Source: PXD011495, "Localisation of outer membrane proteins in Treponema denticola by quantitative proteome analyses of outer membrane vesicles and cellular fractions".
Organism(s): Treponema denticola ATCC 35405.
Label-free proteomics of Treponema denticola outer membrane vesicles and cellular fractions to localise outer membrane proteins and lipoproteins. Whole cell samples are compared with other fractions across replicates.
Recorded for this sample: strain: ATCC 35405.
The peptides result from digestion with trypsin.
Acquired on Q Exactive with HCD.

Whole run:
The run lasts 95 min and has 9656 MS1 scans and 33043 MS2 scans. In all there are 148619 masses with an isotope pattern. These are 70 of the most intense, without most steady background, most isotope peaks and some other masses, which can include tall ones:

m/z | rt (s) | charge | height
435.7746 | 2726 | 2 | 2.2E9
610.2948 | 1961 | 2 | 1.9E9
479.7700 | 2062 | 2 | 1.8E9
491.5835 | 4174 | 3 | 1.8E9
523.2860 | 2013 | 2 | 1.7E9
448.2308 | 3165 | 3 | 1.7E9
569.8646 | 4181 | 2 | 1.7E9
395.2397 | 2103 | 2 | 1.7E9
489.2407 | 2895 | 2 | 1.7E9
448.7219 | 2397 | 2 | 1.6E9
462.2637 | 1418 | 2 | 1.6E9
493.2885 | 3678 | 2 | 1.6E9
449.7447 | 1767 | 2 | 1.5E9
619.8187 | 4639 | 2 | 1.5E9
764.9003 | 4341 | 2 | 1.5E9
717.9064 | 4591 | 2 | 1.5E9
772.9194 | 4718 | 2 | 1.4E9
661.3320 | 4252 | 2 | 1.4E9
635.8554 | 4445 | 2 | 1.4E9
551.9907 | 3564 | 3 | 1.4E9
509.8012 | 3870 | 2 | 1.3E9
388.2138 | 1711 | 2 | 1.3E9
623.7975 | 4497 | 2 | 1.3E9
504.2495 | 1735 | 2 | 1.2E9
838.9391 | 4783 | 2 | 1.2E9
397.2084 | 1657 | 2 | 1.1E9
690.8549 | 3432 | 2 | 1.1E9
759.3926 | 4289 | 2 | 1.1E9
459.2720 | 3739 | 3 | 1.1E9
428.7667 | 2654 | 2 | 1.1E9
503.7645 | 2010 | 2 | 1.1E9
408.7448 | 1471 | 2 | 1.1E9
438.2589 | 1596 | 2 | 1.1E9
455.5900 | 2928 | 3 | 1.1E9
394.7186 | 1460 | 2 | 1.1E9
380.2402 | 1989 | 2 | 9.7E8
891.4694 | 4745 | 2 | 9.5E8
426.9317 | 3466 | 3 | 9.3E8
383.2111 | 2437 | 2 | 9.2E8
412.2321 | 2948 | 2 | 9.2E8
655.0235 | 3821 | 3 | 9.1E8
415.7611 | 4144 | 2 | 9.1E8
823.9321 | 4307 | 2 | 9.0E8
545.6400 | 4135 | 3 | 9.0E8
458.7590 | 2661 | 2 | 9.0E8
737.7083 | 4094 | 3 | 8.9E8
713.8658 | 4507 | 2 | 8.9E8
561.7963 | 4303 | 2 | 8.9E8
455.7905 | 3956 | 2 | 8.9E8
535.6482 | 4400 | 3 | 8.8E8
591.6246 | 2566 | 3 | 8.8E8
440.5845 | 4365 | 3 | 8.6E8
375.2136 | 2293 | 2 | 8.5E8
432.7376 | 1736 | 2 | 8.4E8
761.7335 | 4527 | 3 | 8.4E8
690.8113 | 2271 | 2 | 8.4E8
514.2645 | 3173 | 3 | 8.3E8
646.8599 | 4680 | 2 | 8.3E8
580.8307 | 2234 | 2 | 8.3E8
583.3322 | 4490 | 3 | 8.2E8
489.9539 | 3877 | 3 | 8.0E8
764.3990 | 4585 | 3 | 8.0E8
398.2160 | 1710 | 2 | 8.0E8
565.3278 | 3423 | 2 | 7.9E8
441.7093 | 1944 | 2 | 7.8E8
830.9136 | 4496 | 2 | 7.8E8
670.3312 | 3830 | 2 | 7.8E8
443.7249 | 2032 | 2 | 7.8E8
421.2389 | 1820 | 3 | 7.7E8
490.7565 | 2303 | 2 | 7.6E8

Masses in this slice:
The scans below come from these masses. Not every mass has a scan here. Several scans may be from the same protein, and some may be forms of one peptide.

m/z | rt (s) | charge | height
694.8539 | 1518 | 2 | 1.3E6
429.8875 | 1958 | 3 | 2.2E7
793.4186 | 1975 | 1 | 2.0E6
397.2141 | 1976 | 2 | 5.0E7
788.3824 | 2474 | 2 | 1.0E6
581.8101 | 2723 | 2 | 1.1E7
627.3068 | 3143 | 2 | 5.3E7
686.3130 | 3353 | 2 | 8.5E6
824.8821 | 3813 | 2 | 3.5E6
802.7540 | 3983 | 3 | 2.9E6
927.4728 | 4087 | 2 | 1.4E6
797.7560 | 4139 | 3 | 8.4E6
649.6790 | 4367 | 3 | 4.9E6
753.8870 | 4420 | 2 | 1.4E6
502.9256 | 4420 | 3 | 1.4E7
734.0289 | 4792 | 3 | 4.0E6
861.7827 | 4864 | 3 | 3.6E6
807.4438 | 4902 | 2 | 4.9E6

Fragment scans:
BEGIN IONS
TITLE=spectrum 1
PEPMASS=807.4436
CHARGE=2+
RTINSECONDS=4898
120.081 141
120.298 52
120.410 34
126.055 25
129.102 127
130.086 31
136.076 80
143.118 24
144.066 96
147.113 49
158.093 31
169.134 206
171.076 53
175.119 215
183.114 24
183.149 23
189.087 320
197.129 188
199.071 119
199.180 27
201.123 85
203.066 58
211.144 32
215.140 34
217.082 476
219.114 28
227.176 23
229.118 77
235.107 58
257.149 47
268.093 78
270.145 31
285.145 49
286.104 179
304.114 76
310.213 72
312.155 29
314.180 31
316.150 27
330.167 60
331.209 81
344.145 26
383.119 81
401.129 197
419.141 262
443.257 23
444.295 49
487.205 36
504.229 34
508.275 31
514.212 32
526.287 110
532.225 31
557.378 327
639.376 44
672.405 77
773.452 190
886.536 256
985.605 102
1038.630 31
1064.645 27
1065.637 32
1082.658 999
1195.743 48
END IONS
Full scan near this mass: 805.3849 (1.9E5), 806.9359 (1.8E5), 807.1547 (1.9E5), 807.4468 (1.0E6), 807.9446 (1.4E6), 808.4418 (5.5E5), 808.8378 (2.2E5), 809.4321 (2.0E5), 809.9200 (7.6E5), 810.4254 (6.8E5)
Sequence: DTSDLPVLTDILGVR
Estimated confidence: 99%
Peak assignments: 175.119 -> y1, 331.209 -> y3, 444.295 -> y4, 557.378 -> y5, 672.405 -> y6, 773.452 -> y7, 886.536 -> y8, 985.605 -> y9, 1082.658 -> y10, 1195.743 -> y11, 217.082 -> b2, 304.114 -> b3, 419.141 -> b4, 532.225 -> b5, 158.093 -> y1-NH3, 314.180 -> y3-NH3, 1064.645 -> y10-H2O, 1065.637 -> y10-NH3, 199.071 -> b2-H2O, 286.104 -> b3-H2O, 401.129 -> b4-H2O, 514.212 -> b5-H2O, 189.087 -> a2, 504.229 -> a5, 169.134 -> int. PV-CO, 183.149 -> int. LP-CO, 197.129 -> int. PV, 199.180 -> int. IL-CO, 201.123 -> int. DL-CO, 203.066 -> int. SD, 211.144 -> int. LP, 215.140 -> int. LT, 227.176 -> int. IL, 229.118 -> int. DL, 310.213 -> int. LPV, 312.155 -> int. LTD-H2O, 316.150 -> int. SDL, 330.167 -> int. LTD, 526.287 -> int. PVLTD, 639.376 -> int. PVLTDI

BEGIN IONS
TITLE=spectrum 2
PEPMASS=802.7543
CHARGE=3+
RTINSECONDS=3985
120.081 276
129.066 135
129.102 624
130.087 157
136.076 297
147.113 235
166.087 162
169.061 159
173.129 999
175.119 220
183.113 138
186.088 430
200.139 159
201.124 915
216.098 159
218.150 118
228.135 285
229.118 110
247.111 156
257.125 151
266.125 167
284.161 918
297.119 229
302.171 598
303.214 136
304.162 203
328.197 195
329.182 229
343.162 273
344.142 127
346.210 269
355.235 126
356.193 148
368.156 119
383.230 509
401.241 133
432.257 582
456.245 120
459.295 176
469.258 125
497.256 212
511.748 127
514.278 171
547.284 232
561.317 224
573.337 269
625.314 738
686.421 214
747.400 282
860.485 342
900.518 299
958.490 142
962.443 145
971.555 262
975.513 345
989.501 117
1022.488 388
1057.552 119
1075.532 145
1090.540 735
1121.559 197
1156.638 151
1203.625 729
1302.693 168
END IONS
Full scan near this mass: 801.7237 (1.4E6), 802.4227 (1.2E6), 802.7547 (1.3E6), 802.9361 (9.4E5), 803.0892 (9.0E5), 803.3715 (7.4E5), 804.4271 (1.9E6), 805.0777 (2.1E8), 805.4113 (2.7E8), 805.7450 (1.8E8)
Sequence: VM(+15.99)IHQPWGGVQGQAVDINIQAK isolated at M+1
Estimated confidence: 98%
Peak assignments: 147.113 -> y1, 218.150 -> y2, 346.210 -> y3, 459.295 -> y4, 573.337 -> y5, 686.421 -> y6, 900.518 -> y8, 971.555 -> y9, 1156.638 -> y11, 247.111 -> b2, 497.256 -> b4, 625.314 -> b5, 1022.488 -> b9, 511.748 -> b9++, 1121.559 -> b10, 129.102 -> y1-H2O, 130.087 -> y1-NH3, 200.139 -> y2-H2O, 201.124 -> y2-NH3, 328.197 -> y3-H2O, 329.182 -> y3-NH3, 183.113 -> b2-CH4SO, 561.317 -> b5-CH4SO, 958.490 -> b9-CH4SO, 469.258 -> a4, 257.125 -> int. GQA, 343.162 -> int. DIN, 356.193 -> int. NIQ, 456.245 -> int. DINI

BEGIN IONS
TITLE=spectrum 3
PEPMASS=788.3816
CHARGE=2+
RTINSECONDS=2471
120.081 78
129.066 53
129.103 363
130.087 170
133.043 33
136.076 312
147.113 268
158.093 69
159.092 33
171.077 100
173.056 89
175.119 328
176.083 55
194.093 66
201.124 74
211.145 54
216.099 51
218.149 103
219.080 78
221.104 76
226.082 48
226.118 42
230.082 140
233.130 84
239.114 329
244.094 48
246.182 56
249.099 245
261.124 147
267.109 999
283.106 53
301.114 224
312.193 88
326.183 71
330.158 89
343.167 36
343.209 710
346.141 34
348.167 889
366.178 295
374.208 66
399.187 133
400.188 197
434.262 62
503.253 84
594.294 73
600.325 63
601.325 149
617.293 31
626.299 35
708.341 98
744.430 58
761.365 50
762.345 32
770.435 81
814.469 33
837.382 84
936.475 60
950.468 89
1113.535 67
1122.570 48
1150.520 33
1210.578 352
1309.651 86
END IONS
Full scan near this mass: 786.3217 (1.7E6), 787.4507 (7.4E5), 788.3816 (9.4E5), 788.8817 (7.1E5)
Sequence: HEVPYIENC(+57.02)STVK
Estimated confidence: 99%
Peak assignments: 147.113 -> y1, 246.182 -> y2, 434.262 -> y4, 594.294 -> y5, 708.341 -> y6, 837.382 -> y7, 950.468 -> y8, 1113.535 -> y9, 1210.578 -> y10, 1309.651 -> y11, 267.109 -> b2, 366.178 -> b3, 626.299 -> b5, 129.103 -> y1-H2O, 130.087 -> y1-NH3, 249.099 -> b2-H2O, 348.167 -> b3-H2O, 239.114 -> a2, 201.124 -> int. TV, 216.099 -> int. EN-CO, 226.082 -> int. EN-H2O, 233.130 -> int. PY-CO, 244.094 -> int. EN, 261.124 -> int. PY, 374.208 -> int. PYI, 503.253 -> int. PYIE, 617.293 -> int. PYIEN, 133.043 -> imm C(cam), 136.076 -> imm Y

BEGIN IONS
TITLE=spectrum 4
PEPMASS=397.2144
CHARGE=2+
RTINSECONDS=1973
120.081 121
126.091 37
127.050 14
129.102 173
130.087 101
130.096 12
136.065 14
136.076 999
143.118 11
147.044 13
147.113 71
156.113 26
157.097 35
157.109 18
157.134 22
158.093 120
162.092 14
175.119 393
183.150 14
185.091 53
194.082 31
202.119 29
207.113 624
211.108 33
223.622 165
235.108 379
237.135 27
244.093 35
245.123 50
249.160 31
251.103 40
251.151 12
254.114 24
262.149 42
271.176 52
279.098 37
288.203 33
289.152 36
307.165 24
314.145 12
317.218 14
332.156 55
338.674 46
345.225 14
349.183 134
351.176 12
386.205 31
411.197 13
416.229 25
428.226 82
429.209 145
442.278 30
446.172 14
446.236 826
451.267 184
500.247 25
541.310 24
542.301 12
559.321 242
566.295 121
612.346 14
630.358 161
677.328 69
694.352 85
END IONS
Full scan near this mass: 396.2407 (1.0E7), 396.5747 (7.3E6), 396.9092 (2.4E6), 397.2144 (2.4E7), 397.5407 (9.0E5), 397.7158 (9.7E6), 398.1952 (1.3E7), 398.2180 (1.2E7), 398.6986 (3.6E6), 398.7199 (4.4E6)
Sequence: YALPSSR
Estimated confidence: 99%
Peak assignments: 175.119 -> y1, 262.149 -> y2, 349.183 -> y3, 446.236 -> y4, 223.622 -> y4++, 559.321 -> y5, 630.358 -> y6, 235.108 -> b2, 157.109 -> y1-H2O, 158.093 -> y1-NH3, 245.123 -> y2-NH3, 332.156 -> y3-NH3, 428.226 -> y4-H2O, 429.209 -> y4-NH3, 541.310 -> y5-H2O, 612.346 -> y6-H2O, 307.165 -> y6-NH3++, 207.113 -> a2, 157.097 -> int. PS-CO, 185.091 -> int. PS, 136.076 -> imm Y

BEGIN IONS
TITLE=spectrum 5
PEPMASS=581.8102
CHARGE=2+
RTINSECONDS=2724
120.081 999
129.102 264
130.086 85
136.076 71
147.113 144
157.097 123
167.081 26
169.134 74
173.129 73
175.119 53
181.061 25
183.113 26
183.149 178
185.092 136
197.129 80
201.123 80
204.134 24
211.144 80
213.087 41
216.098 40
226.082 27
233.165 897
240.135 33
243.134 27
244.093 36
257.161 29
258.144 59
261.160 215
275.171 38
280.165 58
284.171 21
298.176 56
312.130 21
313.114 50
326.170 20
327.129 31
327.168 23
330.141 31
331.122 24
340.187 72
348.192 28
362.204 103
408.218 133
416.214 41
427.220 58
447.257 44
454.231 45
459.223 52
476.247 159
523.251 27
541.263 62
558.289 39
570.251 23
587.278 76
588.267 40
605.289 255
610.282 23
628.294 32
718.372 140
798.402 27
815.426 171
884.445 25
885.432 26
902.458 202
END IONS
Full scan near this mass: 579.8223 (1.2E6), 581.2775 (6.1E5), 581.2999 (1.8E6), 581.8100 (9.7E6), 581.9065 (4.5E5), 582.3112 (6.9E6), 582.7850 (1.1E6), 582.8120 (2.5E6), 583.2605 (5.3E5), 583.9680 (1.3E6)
Sequence: FISPIENSQK
Estimated confidence: 99%
Peak assignments: 147.113 -> y1, 275.171 -> y2, 362.204 -> y3, 476.247 -> y4, 605.289 -> y5, 718.372 -> y6, 815.426 -> y7, 408.218 -> y7++, 902.458 -> y8, 261.160 -> b2, 348.192 -> b3, 129.102 -> y1-H2O, 130.086 -> y1-NH3, 257.161 -> y2-H2O, 258.144 -> y2-NH3, 459.223 -> y4-NH3, 587.278 -> y5-H2O, 588.267 -> y5-NH3, 798.402 -> y7-NH3, 884.445 -> y8-H2O, 885.432 -> y8-NH3, 233.165 -> a2, 157.097 -> int. SP-CO, 167.081 -> int. SP-H2O, 173.129 -> int. IS-CO, 183.113 -> int. IS-H2O, 183.149 -> int. PI-CO, 185.092 -> int. SP, 201.123 -> int. IS, 211.144 -> int. PI, 216.098 -> int. SQ, 226.082 -> int. EN-H2O, 243.134 -> int. IE, 244.093 -> int. EN, 280.165 -> int. ISP-H2O, 298.176 -> int. ISP, 312.130 -> int. NSQ-H2O, 313.114 -> int. ENS-H2O, 330.141 -> int. NSQ, 331.122 -> int. ENS, 340.187 -> int. PIE, 427.220 -> int. SPIE, 454.231 -> int. PIEN, 541.263 -> int. PIENS, 120.081 -> imm F

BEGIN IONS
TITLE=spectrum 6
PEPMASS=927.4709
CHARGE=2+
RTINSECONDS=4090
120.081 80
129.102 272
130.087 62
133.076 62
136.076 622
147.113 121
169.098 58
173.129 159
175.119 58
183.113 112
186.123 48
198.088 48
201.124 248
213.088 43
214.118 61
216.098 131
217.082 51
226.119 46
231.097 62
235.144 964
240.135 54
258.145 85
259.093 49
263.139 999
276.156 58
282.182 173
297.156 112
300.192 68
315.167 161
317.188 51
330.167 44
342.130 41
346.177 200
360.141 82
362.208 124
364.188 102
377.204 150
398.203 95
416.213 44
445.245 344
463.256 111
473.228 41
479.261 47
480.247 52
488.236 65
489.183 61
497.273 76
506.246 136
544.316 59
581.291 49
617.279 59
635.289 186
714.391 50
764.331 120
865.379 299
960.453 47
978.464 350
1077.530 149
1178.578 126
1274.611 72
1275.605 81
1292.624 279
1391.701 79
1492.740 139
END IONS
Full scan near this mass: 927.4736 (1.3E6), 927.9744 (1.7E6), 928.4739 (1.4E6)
Sequence: VYVTVNTVLTEEETEK
Estimated confidence: 99%
Peak assignments: 147.113 -> y1, 276.156 -> y2, 377.204 -> y3, 506.246 -> y4, 635.289 -> y5, 764.331 -> y6, 865.379 -> y7, 978.464 -> y8, 1077.530 -> y9, 1178.578 -> y10, 1292.624 -> y11, 1391.701 -> y12, 1492.740 -> y13, 263.139 -> b2, 362.208 -> b3, 463.256 -> b4, 129.102 -> y1-H2O, 130.087 -> y1-NH3, 258.145 -> y2-H2O, 488.236 -> y4-H2O, 617.279 -> y5-H2O, 960.453 -> y8-H2O, 1274.611 -> y11-H2O, 1275.605 -> y11-NH3, 445.245 -> b4-H2O, 544.316 -> b5-H2O, 235.144 -> a2, 173.129 -> int. VT-CO, 183.113 -> int. VT-H2O, 186.123 -> int. VN-CO, 198.088 -> int. NT-H2O, 201.124 -> int. VT, 213.088 -> int. TE-H2O, 214.118 -> int. VN, 216.098 -> int. NT, 231.097 -> int. TE, 259.093 -> int. EE, 282.182 -> int. VTV-H2O, 297.156 -> int. TVN-H2O, 300.192 -> int. VTV, 315.167 -> int. TVN, 342.130 -> int. TEE-H2O, 346.177 -> int. YVT-H2O, 360.141 -> int. TEE, 364.188 -> int. YVT, 416.213 -> int. TVNT, 473.228 -> int. LTEE, 489.183 -> int. TEEE, 136.076 -> imm Y

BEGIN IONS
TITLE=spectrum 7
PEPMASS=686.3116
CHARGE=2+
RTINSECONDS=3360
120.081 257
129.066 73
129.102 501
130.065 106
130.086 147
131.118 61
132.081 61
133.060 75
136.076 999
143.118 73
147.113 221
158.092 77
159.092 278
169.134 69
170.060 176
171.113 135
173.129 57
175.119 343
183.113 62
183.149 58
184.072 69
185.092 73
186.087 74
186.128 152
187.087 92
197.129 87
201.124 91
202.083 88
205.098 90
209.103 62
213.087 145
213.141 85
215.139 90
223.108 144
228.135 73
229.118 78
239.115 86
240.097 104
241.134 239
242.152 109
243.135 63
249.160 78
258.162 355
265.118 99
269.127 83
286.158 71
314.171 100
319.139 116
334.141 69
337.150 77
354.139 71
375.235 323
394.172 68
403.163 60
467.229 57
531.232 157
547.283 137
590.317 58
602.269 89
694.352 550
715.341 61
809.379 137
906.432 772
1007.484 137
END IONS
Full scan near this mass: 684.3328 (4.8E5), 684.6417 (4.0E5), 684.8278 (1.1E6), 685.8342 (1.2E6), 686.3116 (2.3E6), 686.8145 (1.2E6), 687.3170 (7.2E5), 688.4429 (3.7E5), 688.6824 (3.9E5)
Sequence: GGSYTPDFGDSIR
Estimated confidence: 99%
Peak assignments: 175.119 -> y1, 375.235 -> y3, 547.283 -> y5, 694.352 -> y6, 809.379 -> y7, 906.432 -> y8, 1007.484 -> y9, 202.083 -> b3, 158.092 -> y1-NH3, 184.072 -> b3-H2O, 173.129 -> int. SI-CO, 183.113 -> int. SI-H2O, 185.092 -> int. PD-CO, 201.124 -> int. SI, 205.098 -> int. FG, 213.087 -> int. PD, 265.118 -> int. YT, 120.081 -> imm F, 136.076 -> imm Y

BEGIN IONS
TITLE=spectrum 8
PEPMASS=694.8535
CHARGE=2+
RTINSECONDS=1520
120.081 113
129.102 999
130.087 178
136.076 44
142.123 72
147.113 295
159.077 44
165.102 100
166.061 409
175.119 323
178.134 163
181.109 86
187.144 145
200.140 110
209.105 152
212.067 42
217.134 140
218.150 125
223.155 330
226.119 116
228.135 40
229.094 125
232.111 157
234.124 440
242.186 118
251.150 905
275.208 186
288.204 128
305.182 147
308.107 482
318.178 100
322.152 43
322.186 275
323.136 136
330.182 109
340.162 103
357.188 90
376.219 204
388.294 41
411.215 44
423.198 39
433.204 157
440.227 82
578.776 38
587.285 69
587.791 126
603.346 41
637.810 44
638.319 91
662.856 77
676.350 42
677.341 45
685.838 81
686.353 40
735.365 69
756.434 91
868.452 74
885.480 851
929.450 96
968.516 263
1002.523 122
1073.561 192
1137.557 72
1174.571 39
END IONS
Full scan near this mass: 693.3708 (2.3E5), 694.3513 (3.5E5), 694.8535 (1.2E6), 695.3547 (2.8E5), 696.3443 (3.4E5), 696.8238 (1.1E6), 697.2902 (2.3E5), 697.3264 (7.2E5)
Sequence: LHASTQM(+15.99)NIASAK isolated at M+1
Estimated confidence: 99%
Peak assignments: 147.113 -> y1, 218.150 -> y2, 305.182 -> y3, 376.219 -> y4, 603.346 -> y6, 1137.557 -> y11, 637.810 -> y12++, 251.150 -> b2, 322.186 -> b3, 129.102 -> y1-H2O, 130.087 -> y1-NH3, 200.140 -> y2-H2O, 1002.523 -> y10-CH4SO, 1073.561 -> y11-CH4SO, 223.155 -> a2, 685.838 -> parent-NH3++

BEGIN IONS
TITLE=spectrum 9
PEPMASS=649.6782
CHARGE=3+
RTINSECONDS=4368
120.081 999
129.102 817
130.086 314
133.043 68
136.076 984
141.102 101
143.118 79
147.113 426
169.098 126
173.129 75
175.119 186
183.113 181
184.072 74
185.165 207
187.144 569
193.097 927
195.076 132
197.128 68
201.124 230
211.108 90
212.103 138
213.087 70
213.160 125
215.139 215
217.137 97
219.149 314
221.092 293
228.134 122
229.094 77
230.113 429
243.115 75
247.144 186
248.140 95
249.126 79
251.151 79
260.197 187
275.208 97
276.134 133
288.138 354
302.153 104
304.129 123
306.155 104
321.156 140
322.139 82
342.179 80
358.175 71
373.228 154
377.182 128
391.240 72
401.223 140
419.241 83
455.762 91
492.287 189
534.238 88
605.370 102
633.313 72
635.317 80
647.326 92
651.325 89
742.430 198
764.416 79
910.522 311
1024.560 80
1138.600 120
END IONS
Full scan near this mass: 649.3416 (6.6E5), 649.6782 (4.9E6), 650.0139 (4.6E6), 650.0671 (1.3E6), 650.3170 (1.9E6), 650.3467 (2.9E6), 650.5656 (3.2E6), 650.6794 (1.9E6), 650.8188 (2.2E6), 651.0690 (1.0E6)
Sequence: GYTQFVINNPAHITMLK
Estimated confidence: 99%
Peak assignments: 147.113 -> y1, 260.197 -> y2, 391.240 -> y3, 492.287 -> y4, 605.370 -> y5, 742.430 -> y6, 910.522 -> y8, 455.762 -> y8++, 1024.560 -> y9, 1138.600 -> y10, 221.092 -> b2, 322.139 -> b3, 129.102 -> y1-H2O, 130.086 -> y1-NH3, 373.228 -> y3-H2O, 304.129 -> b3-H2O, 193.097 -> a2, 141.102 -> int. PA-CO, 169.098 -> int. PA, 185.165 -> int. VI-CO, 187.144 -> int. IT-CO, 197.128 -> int. IT-H2O, 212.103 -> int. NP, 213.160 -> int. VI, 215.139 -> int. IT, 219.149 -> int. FV-CO, 228.134 -> int. IN, 229.094 -> int. NN, 230.113 -> int. TQ, 247.144 -> int. FV, 248.140 -> int. QF-CO, 251.151 -> int. HI, 276.134 -> int. QF, 306.155 -> int. PAH, 342.179 -> int. INN, 377.182 -> int. TQF, 419.241 -> int. PAHI, 651.325 -> int. PAHITM, 120.081 -> imm F, 136.076 -> imm Y

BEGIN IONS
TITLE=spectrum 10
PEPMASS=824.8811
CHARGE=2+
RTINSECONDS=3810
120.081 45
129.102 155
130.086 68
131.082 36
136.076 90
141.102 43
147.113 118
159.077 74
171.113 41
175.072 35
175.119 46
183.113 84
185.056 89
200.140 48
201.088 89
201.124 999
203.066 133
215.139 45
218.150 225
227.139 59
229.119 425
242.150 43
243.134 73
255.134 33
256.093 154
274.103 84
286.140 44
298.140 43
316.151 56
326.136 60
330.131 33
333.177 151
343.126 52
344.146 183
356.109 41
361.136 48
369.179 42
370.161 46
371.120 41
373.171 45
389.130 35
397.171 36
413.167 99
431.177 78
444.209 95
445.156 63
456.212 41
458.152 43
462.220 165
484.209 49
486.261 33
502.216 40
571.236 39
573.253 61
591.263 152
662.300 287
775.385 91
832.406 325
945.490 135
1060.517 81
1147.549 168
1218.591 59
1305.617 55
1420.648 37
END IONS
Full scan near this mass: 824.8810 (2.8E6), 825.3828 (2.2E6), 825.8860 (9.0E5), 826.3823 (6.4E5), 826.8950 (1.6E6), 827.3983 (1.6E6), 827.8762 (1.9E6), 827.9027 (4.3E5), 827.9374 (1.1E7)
Sequence: DLDSASDLGLAEEDAK
Estimated confidence: 99%
Peak assignments: 147.113 -> y1, 218.150 -> y2, 333.177 -> y3, 462.220 -> y4, 591.263 -> y5, 662.300 -> y6, 775.385 -> y7, 832.406 -> y8, 945.490 -> y9, 1060.517 -> y10, 1147.549 -> y11, 1218.591 -> y12, 1305.617 -> y13, 1420.648 -> y14, 229.119 -> b2, 344.146 -> b3, 431.177 -> b4, 502.216 -> b5, 129.102 -> y1-H2O, 130.086 -> y1-NH3, 200.140 -> y2-H2O, 444.209 -> y4-H2O, 573.253 -> y5-H2O, 326.136 -> b3-H2O, 413.167 -> b4-H2O, 484.209 -> b5-H2O, 571.236 -> b6-H2O, 201.124 -> a2, 316.151 -> a3, 131.082 -> int. SA-CO, 159.077 -> int. SA, 171.113 -> int. LG, 175.072 -> int. DS-CO, 185.056 -> int. DS-H2O, 201.088 -> int. AE, 203.066 -> int. DS, 242.150 -> int. GLA, 256.093 -> int. DSA-H2O, 274.103 -> int. DSA, 286.140 -> int. DLG, 330.131 -> int. AEE, 361.136 -> int. DSAS, 373.171 -> int. SDLG, 445.156 -> int. AEED

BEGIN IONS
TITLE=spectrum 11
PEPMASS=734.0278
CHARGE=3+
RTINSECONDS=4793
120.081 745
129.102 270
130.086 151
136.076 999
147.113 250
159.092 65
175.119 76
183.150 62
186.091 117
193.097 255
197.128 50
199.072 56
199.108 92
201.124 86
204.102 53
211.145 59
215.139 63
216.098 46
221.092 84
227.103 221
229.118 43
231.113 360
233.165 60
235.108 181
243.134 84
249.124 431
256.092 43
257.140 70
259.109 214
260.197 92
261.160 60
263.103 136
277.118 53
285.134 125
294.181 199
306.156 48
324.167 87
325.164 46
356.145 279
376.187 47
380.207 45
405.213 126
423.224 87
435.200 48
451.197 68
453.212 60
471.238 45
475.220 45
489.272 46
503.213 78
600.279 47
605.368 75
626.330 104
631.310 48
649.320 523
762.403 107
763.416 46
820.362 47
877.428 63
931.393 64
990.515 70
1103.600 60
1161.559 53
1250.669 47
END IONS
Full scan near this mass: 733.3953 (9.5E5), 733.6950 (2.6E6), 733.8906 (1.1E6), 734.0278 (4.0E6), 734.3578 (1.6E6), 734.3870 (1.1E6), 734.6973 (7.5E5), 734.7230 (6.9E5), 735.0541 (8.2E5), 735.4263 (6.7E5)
Sequence: EFGYESVHFLLDIPEEFK isolated at M+1
Estimated confidence: 99%
Peak assignments: 147.113 -> y1, 294.181 -> y2, 423.224 -> y3, 649.320 -> y5, 325.164 -> y5++, 762.403 -> y6, 877.428 -> y7, 990.515 -> y8, 1103.600 -> y9, 1250.669 -> y10, 277.118 -> b2, 129.102 -> y1-H2O, 130.086 -> y1-NH3, 405.213 -> y3-H2O, 631.310 -> y5-H2O, 259.109 -> b2-H2O, 931.393 -> b8-H2O, 249.124 -> a2, 183.150 -> int. IP-CO, 193.097 -> int. GY-CO, 199.108 -> int. PE-CO, 201.124 -> int. LD-CO, 211.145 -> int. IP, 221.092 -> int. GY, 227.103 -> int. PE, 229.118 -> int. LD, 233.165 -> int. FL-CO, 257.140 -> int. HF-CO, 261.160 -> int. FL, 285.134 -> int. HF, 306.156 -> int. SVH-H2O, 324.167 -> int. SVH, 356.145 -> int. PEE, 453.212 -> int. ESVH, 471.238 -> int. SVHF, 489.272 -> int. FLLD, 503.213 -> int. PEEF, 120.081 -> imm F, 136.076 -> imm Y

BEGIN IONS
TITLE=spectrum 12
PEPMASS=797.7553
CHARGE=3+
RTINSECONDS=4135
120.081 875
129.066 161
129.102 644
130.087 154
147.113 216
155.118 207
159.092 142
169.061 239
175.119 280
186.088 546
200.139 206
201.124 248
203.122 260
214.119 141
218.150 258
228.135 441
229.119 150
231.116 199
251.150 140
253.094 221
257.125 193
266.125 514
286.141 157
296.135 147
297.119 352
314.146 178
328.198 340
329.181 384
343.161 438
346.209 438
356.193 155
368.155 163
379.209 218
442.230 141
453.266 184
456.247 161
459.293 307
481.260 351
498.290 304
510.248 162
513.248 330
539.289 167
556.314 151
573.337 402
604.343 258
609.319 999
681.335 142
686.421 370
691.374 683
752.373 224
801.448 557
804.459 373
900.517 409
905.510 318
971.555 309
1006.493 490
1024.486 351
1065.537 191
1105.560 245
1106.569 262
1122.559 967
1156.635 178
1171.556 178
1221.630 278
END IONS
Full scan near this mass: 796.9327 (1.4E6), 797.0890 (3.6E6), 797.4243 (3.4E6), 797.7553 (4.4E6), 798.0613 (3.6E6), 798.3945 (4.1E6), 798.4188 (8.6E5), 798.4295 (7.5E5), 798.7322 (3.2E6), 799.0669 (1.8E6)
Sequence: VMIHQPWGGVQGQAVDINIQAK isolated at M+2
Estimated confidence: 98%
Peak assignments: 147.113 -> y1, 218.150 -> y2, 346.209 -> y3, 459.293 -> y4, 573.337 -> y5, 686.421 -> y6, 801.448 -> y7, 900.517 -> y8, 971.555 -> y9, 1156.635 -> y11, 231.116 -> b2, 481.260 -> b4, 609.319 -> b5, 1006.493 -> b9, 1105.560 -> b10, 129.102 -> y1-H2O, 130.087 -> y1-NH3, 200.139 -> y2-H2O, 201.124 -> y2-NH3, 328.198 -> y3-H2O, 329.181 -> y3-NH3, 556.314 -> y5-NH3, 203.122 -> a2, 453.266 -> a4, 214.119 -> int. GGV, 257.125 -> int. GQA, 286.141 -> int. AVD, 314.146 -> int. QGQ, 343.161 -> int. DIN, 356.193 -> int. NIQ, 379.209 -> int. IHQ, 442.230 -> int. VDIN, 456.247 -> int. DINI, 510.248 -> int. MIHQ, 159.092 -> imm W, 1106.569 -> b10 isotope

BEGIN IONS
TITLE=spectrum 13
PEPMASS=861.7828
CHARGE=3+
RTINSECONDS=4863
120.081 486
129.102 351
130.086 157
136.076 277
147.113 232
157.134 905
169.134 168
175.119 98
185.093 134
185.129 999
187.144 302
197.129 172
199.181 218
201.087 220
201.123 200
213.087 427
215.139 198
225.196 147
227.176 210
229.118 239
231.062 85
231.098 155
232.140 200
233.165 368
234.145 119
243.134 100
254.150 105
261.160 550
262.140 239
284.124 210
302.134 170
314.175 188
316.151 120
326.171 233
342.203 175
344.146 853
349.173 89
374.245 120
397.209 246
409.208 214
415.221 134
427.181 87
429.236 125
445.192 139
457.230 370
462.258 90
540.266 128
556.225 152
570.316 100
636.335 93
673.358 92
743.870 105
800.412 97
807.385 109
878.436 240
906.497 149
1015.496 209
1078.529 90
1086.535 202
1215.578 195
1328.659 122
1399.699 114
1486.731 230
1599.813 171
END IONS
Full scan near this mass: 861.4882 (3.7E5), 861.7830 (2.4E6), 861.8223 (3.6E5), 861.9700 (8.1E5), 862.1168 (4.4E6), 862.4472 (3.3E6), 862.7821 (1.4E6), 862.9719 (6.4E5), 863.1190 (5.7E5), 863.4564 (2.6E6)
Sequence: LAETIDDLILSAIEAHNQNLFDK
Estimated confidence: 99%
Peak assignments: 147.113 -> y1, 262.140 -> y2, 409.208 -> y3, 636.335 -> y5, 878.436 -> y7, 1015.496 -> y8, 1086.535 -> y9, 1215.578 -> y10, 1328.659 -> y11, 1399.699 -> y12, 1486.731 -> y13, 743.870 -> y13++, 1599.813 -> y14, 800.412 -> y14++, 185.129 -> b2, 314.175 -> b3, 415.221 -> b4, 129.102 -> y1-H2O, 130.086 -> y1-NH3, 397.209 -> b4-H2O, 157.134 -> a2, 284.124 -> int. AET-H2O, 302.134 -> int. AET, 342.203 -> int. DLI, 344.146 -> int. IDD, 445.192 -> int. TIDD, 457.230 -> int. IDDL, 120.081 -> imm F

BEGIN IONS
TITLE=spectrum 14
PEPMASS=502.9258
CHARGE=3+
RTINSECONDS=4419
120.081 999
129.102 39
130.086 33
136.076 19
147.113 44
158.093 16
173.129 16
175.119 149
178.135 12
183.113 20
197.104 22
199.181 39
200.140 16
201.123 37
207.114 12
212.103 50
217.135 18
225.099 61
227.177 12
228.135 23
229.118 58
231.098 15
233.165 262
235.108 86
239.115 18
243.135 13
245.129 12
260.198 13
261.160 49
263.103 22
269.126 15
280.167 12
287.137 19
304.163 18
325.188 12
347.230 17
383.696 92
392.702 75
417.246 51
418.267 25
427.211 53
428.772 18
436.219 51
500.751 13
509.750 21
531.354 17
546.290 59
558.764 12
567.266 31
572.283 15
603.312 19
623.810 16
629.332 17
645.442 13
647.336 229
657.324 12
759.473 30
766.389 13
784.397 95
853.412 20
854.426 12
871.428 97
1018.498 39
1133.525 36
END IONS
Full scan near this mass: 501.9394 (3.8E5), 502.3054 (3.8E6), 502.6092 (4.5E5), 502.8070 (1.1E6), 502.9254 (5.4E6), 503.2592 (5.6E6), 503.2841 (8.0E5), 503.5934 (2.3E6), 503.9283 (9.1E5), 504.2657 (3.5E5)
Sequence: FLLDFSHTEIER
Estimated confidence: 99%
Peak assignments: 175.119 -> y1, 304.163 -> y2, 417.246 -> y3, 546.290 -> y4, 647.336 -> y5, 784.397 -> y6, 392.702 -> y6++, 871.428 -> y7, 436.219 -> y7++, 1018.498 -> y8, 509.750 -> y8++, 1133.525 -> y9, 567.266 -> y9++, 623.810 -> y10++, 261.160 -> b2, 158.093 -> y1-NH3, 287.137 -> y2-NH3, 629.332 -> y5-H2O, 766.389 -> y6-H2O, 383.696 -> y6-H2O++, 853.412 -> y7-H2O, 427.211 -> y7-H2O++, 500.751 -> y8-H2O++, 233.165 -> a2, 197.104 -> int. SH-CO, 199.181 -> int. LL-CO, 201.123 -> int. LD-CO, 207.114 -> int. FS-CO, 225.099 -> int. SH, 227.177 -> int. LL, 229.118 -> int. LD, 231.098 -> int. TE, 235.108 -> int. FS, 239.115 -> int. HT, 243.135 -> int. EI, 263.103 -> int. DF, 120.081 -> imm F

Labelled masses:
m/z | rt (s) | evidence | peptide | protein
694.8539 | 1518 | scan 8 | LHASTQM(+15.99)NIASAK isolated at M+1 | Peptidase, U32 family (Q73RL7)
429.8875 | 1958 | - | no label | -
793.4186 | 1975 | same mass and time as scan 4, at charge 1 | YALPSSR | clpP1
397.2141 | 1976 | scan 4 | YALPSSR | clpP1
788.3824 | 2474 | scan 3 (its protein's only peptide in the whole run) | HEVPYIENC(+57.02)STVK | Tail specific protease domain-containing protein (Q73PT1) (rests on one peptide)
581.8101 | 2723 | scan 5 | FISPIENSQK | Peptidase, U32 family (Q73RL7)
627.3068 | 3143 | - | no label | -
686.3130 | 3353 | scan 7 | GGSYTPDFGDSIR | Peptidase, U32 family (Q73RL7)
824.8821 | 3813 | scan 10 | DLDSASDLGLAEEDAK | RelA/SpoT domain protein (Q73M01)
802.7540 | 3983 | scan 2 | VM(+15.99)IHQPWGGVQGQAVDINIQAK isolated at M+1 | clpP1
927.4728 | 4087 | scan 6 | VYVTVNTVLTEEETEK | Peptidase, U32 family (Q73RL7)
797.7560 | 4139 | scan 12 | VMIHQPWGGVQGQAVDINIQAK isolated at M+2 | clpP1
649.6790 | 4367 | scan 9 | GYTQFVINNPAHITMLK | Peptidase, U32 family (Q73RL7)
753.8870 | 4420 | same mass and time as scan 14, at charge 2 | FLLDFSHTEIER | Peptidase, U32 family (Q73RL7)
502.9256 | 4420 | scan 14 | FLLDFSHTEIER | Peptidase, U32 family (Q73RL7)
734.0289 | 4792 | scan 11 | EFGYESVHFLLDIPEEFK isolated at M+1 | RelA/SpoT domain protein (Q73M01)
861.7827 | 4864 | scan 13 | LAETIDDLILSAIEAHNQNLFDK | RelA/SpoT domain protein (Q73M01)
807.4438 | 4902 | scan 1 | DTSDLPVLTDILGVR | RelA/SpoT domain protein (Q73M01)

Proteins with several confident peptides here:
- Scans 1, 10, 11 and 13: 4 peptides of RelA/SpoT domain protein (TDE_1711, Q73M01). These scans cover residues 49-63, 99-116, 229-251 and 360-375 of its 388 residues.
- Scans 2, 4 and 12: 2 peptides of ATP-dependent Clp protease proteolytic subunit 1 (clpP1, Q73M38). These scans cover residues 114-142 of its 197 residues.
- Scans 5, 6, 7, 8, 9 and 14: 6 peptides of Peptidase, U32 family (TDE_0071, Q73RL7). These scans cover residues 61-76, 112-124, 343-355, 557-573, 604-613 and 695-706 of its 746 residues.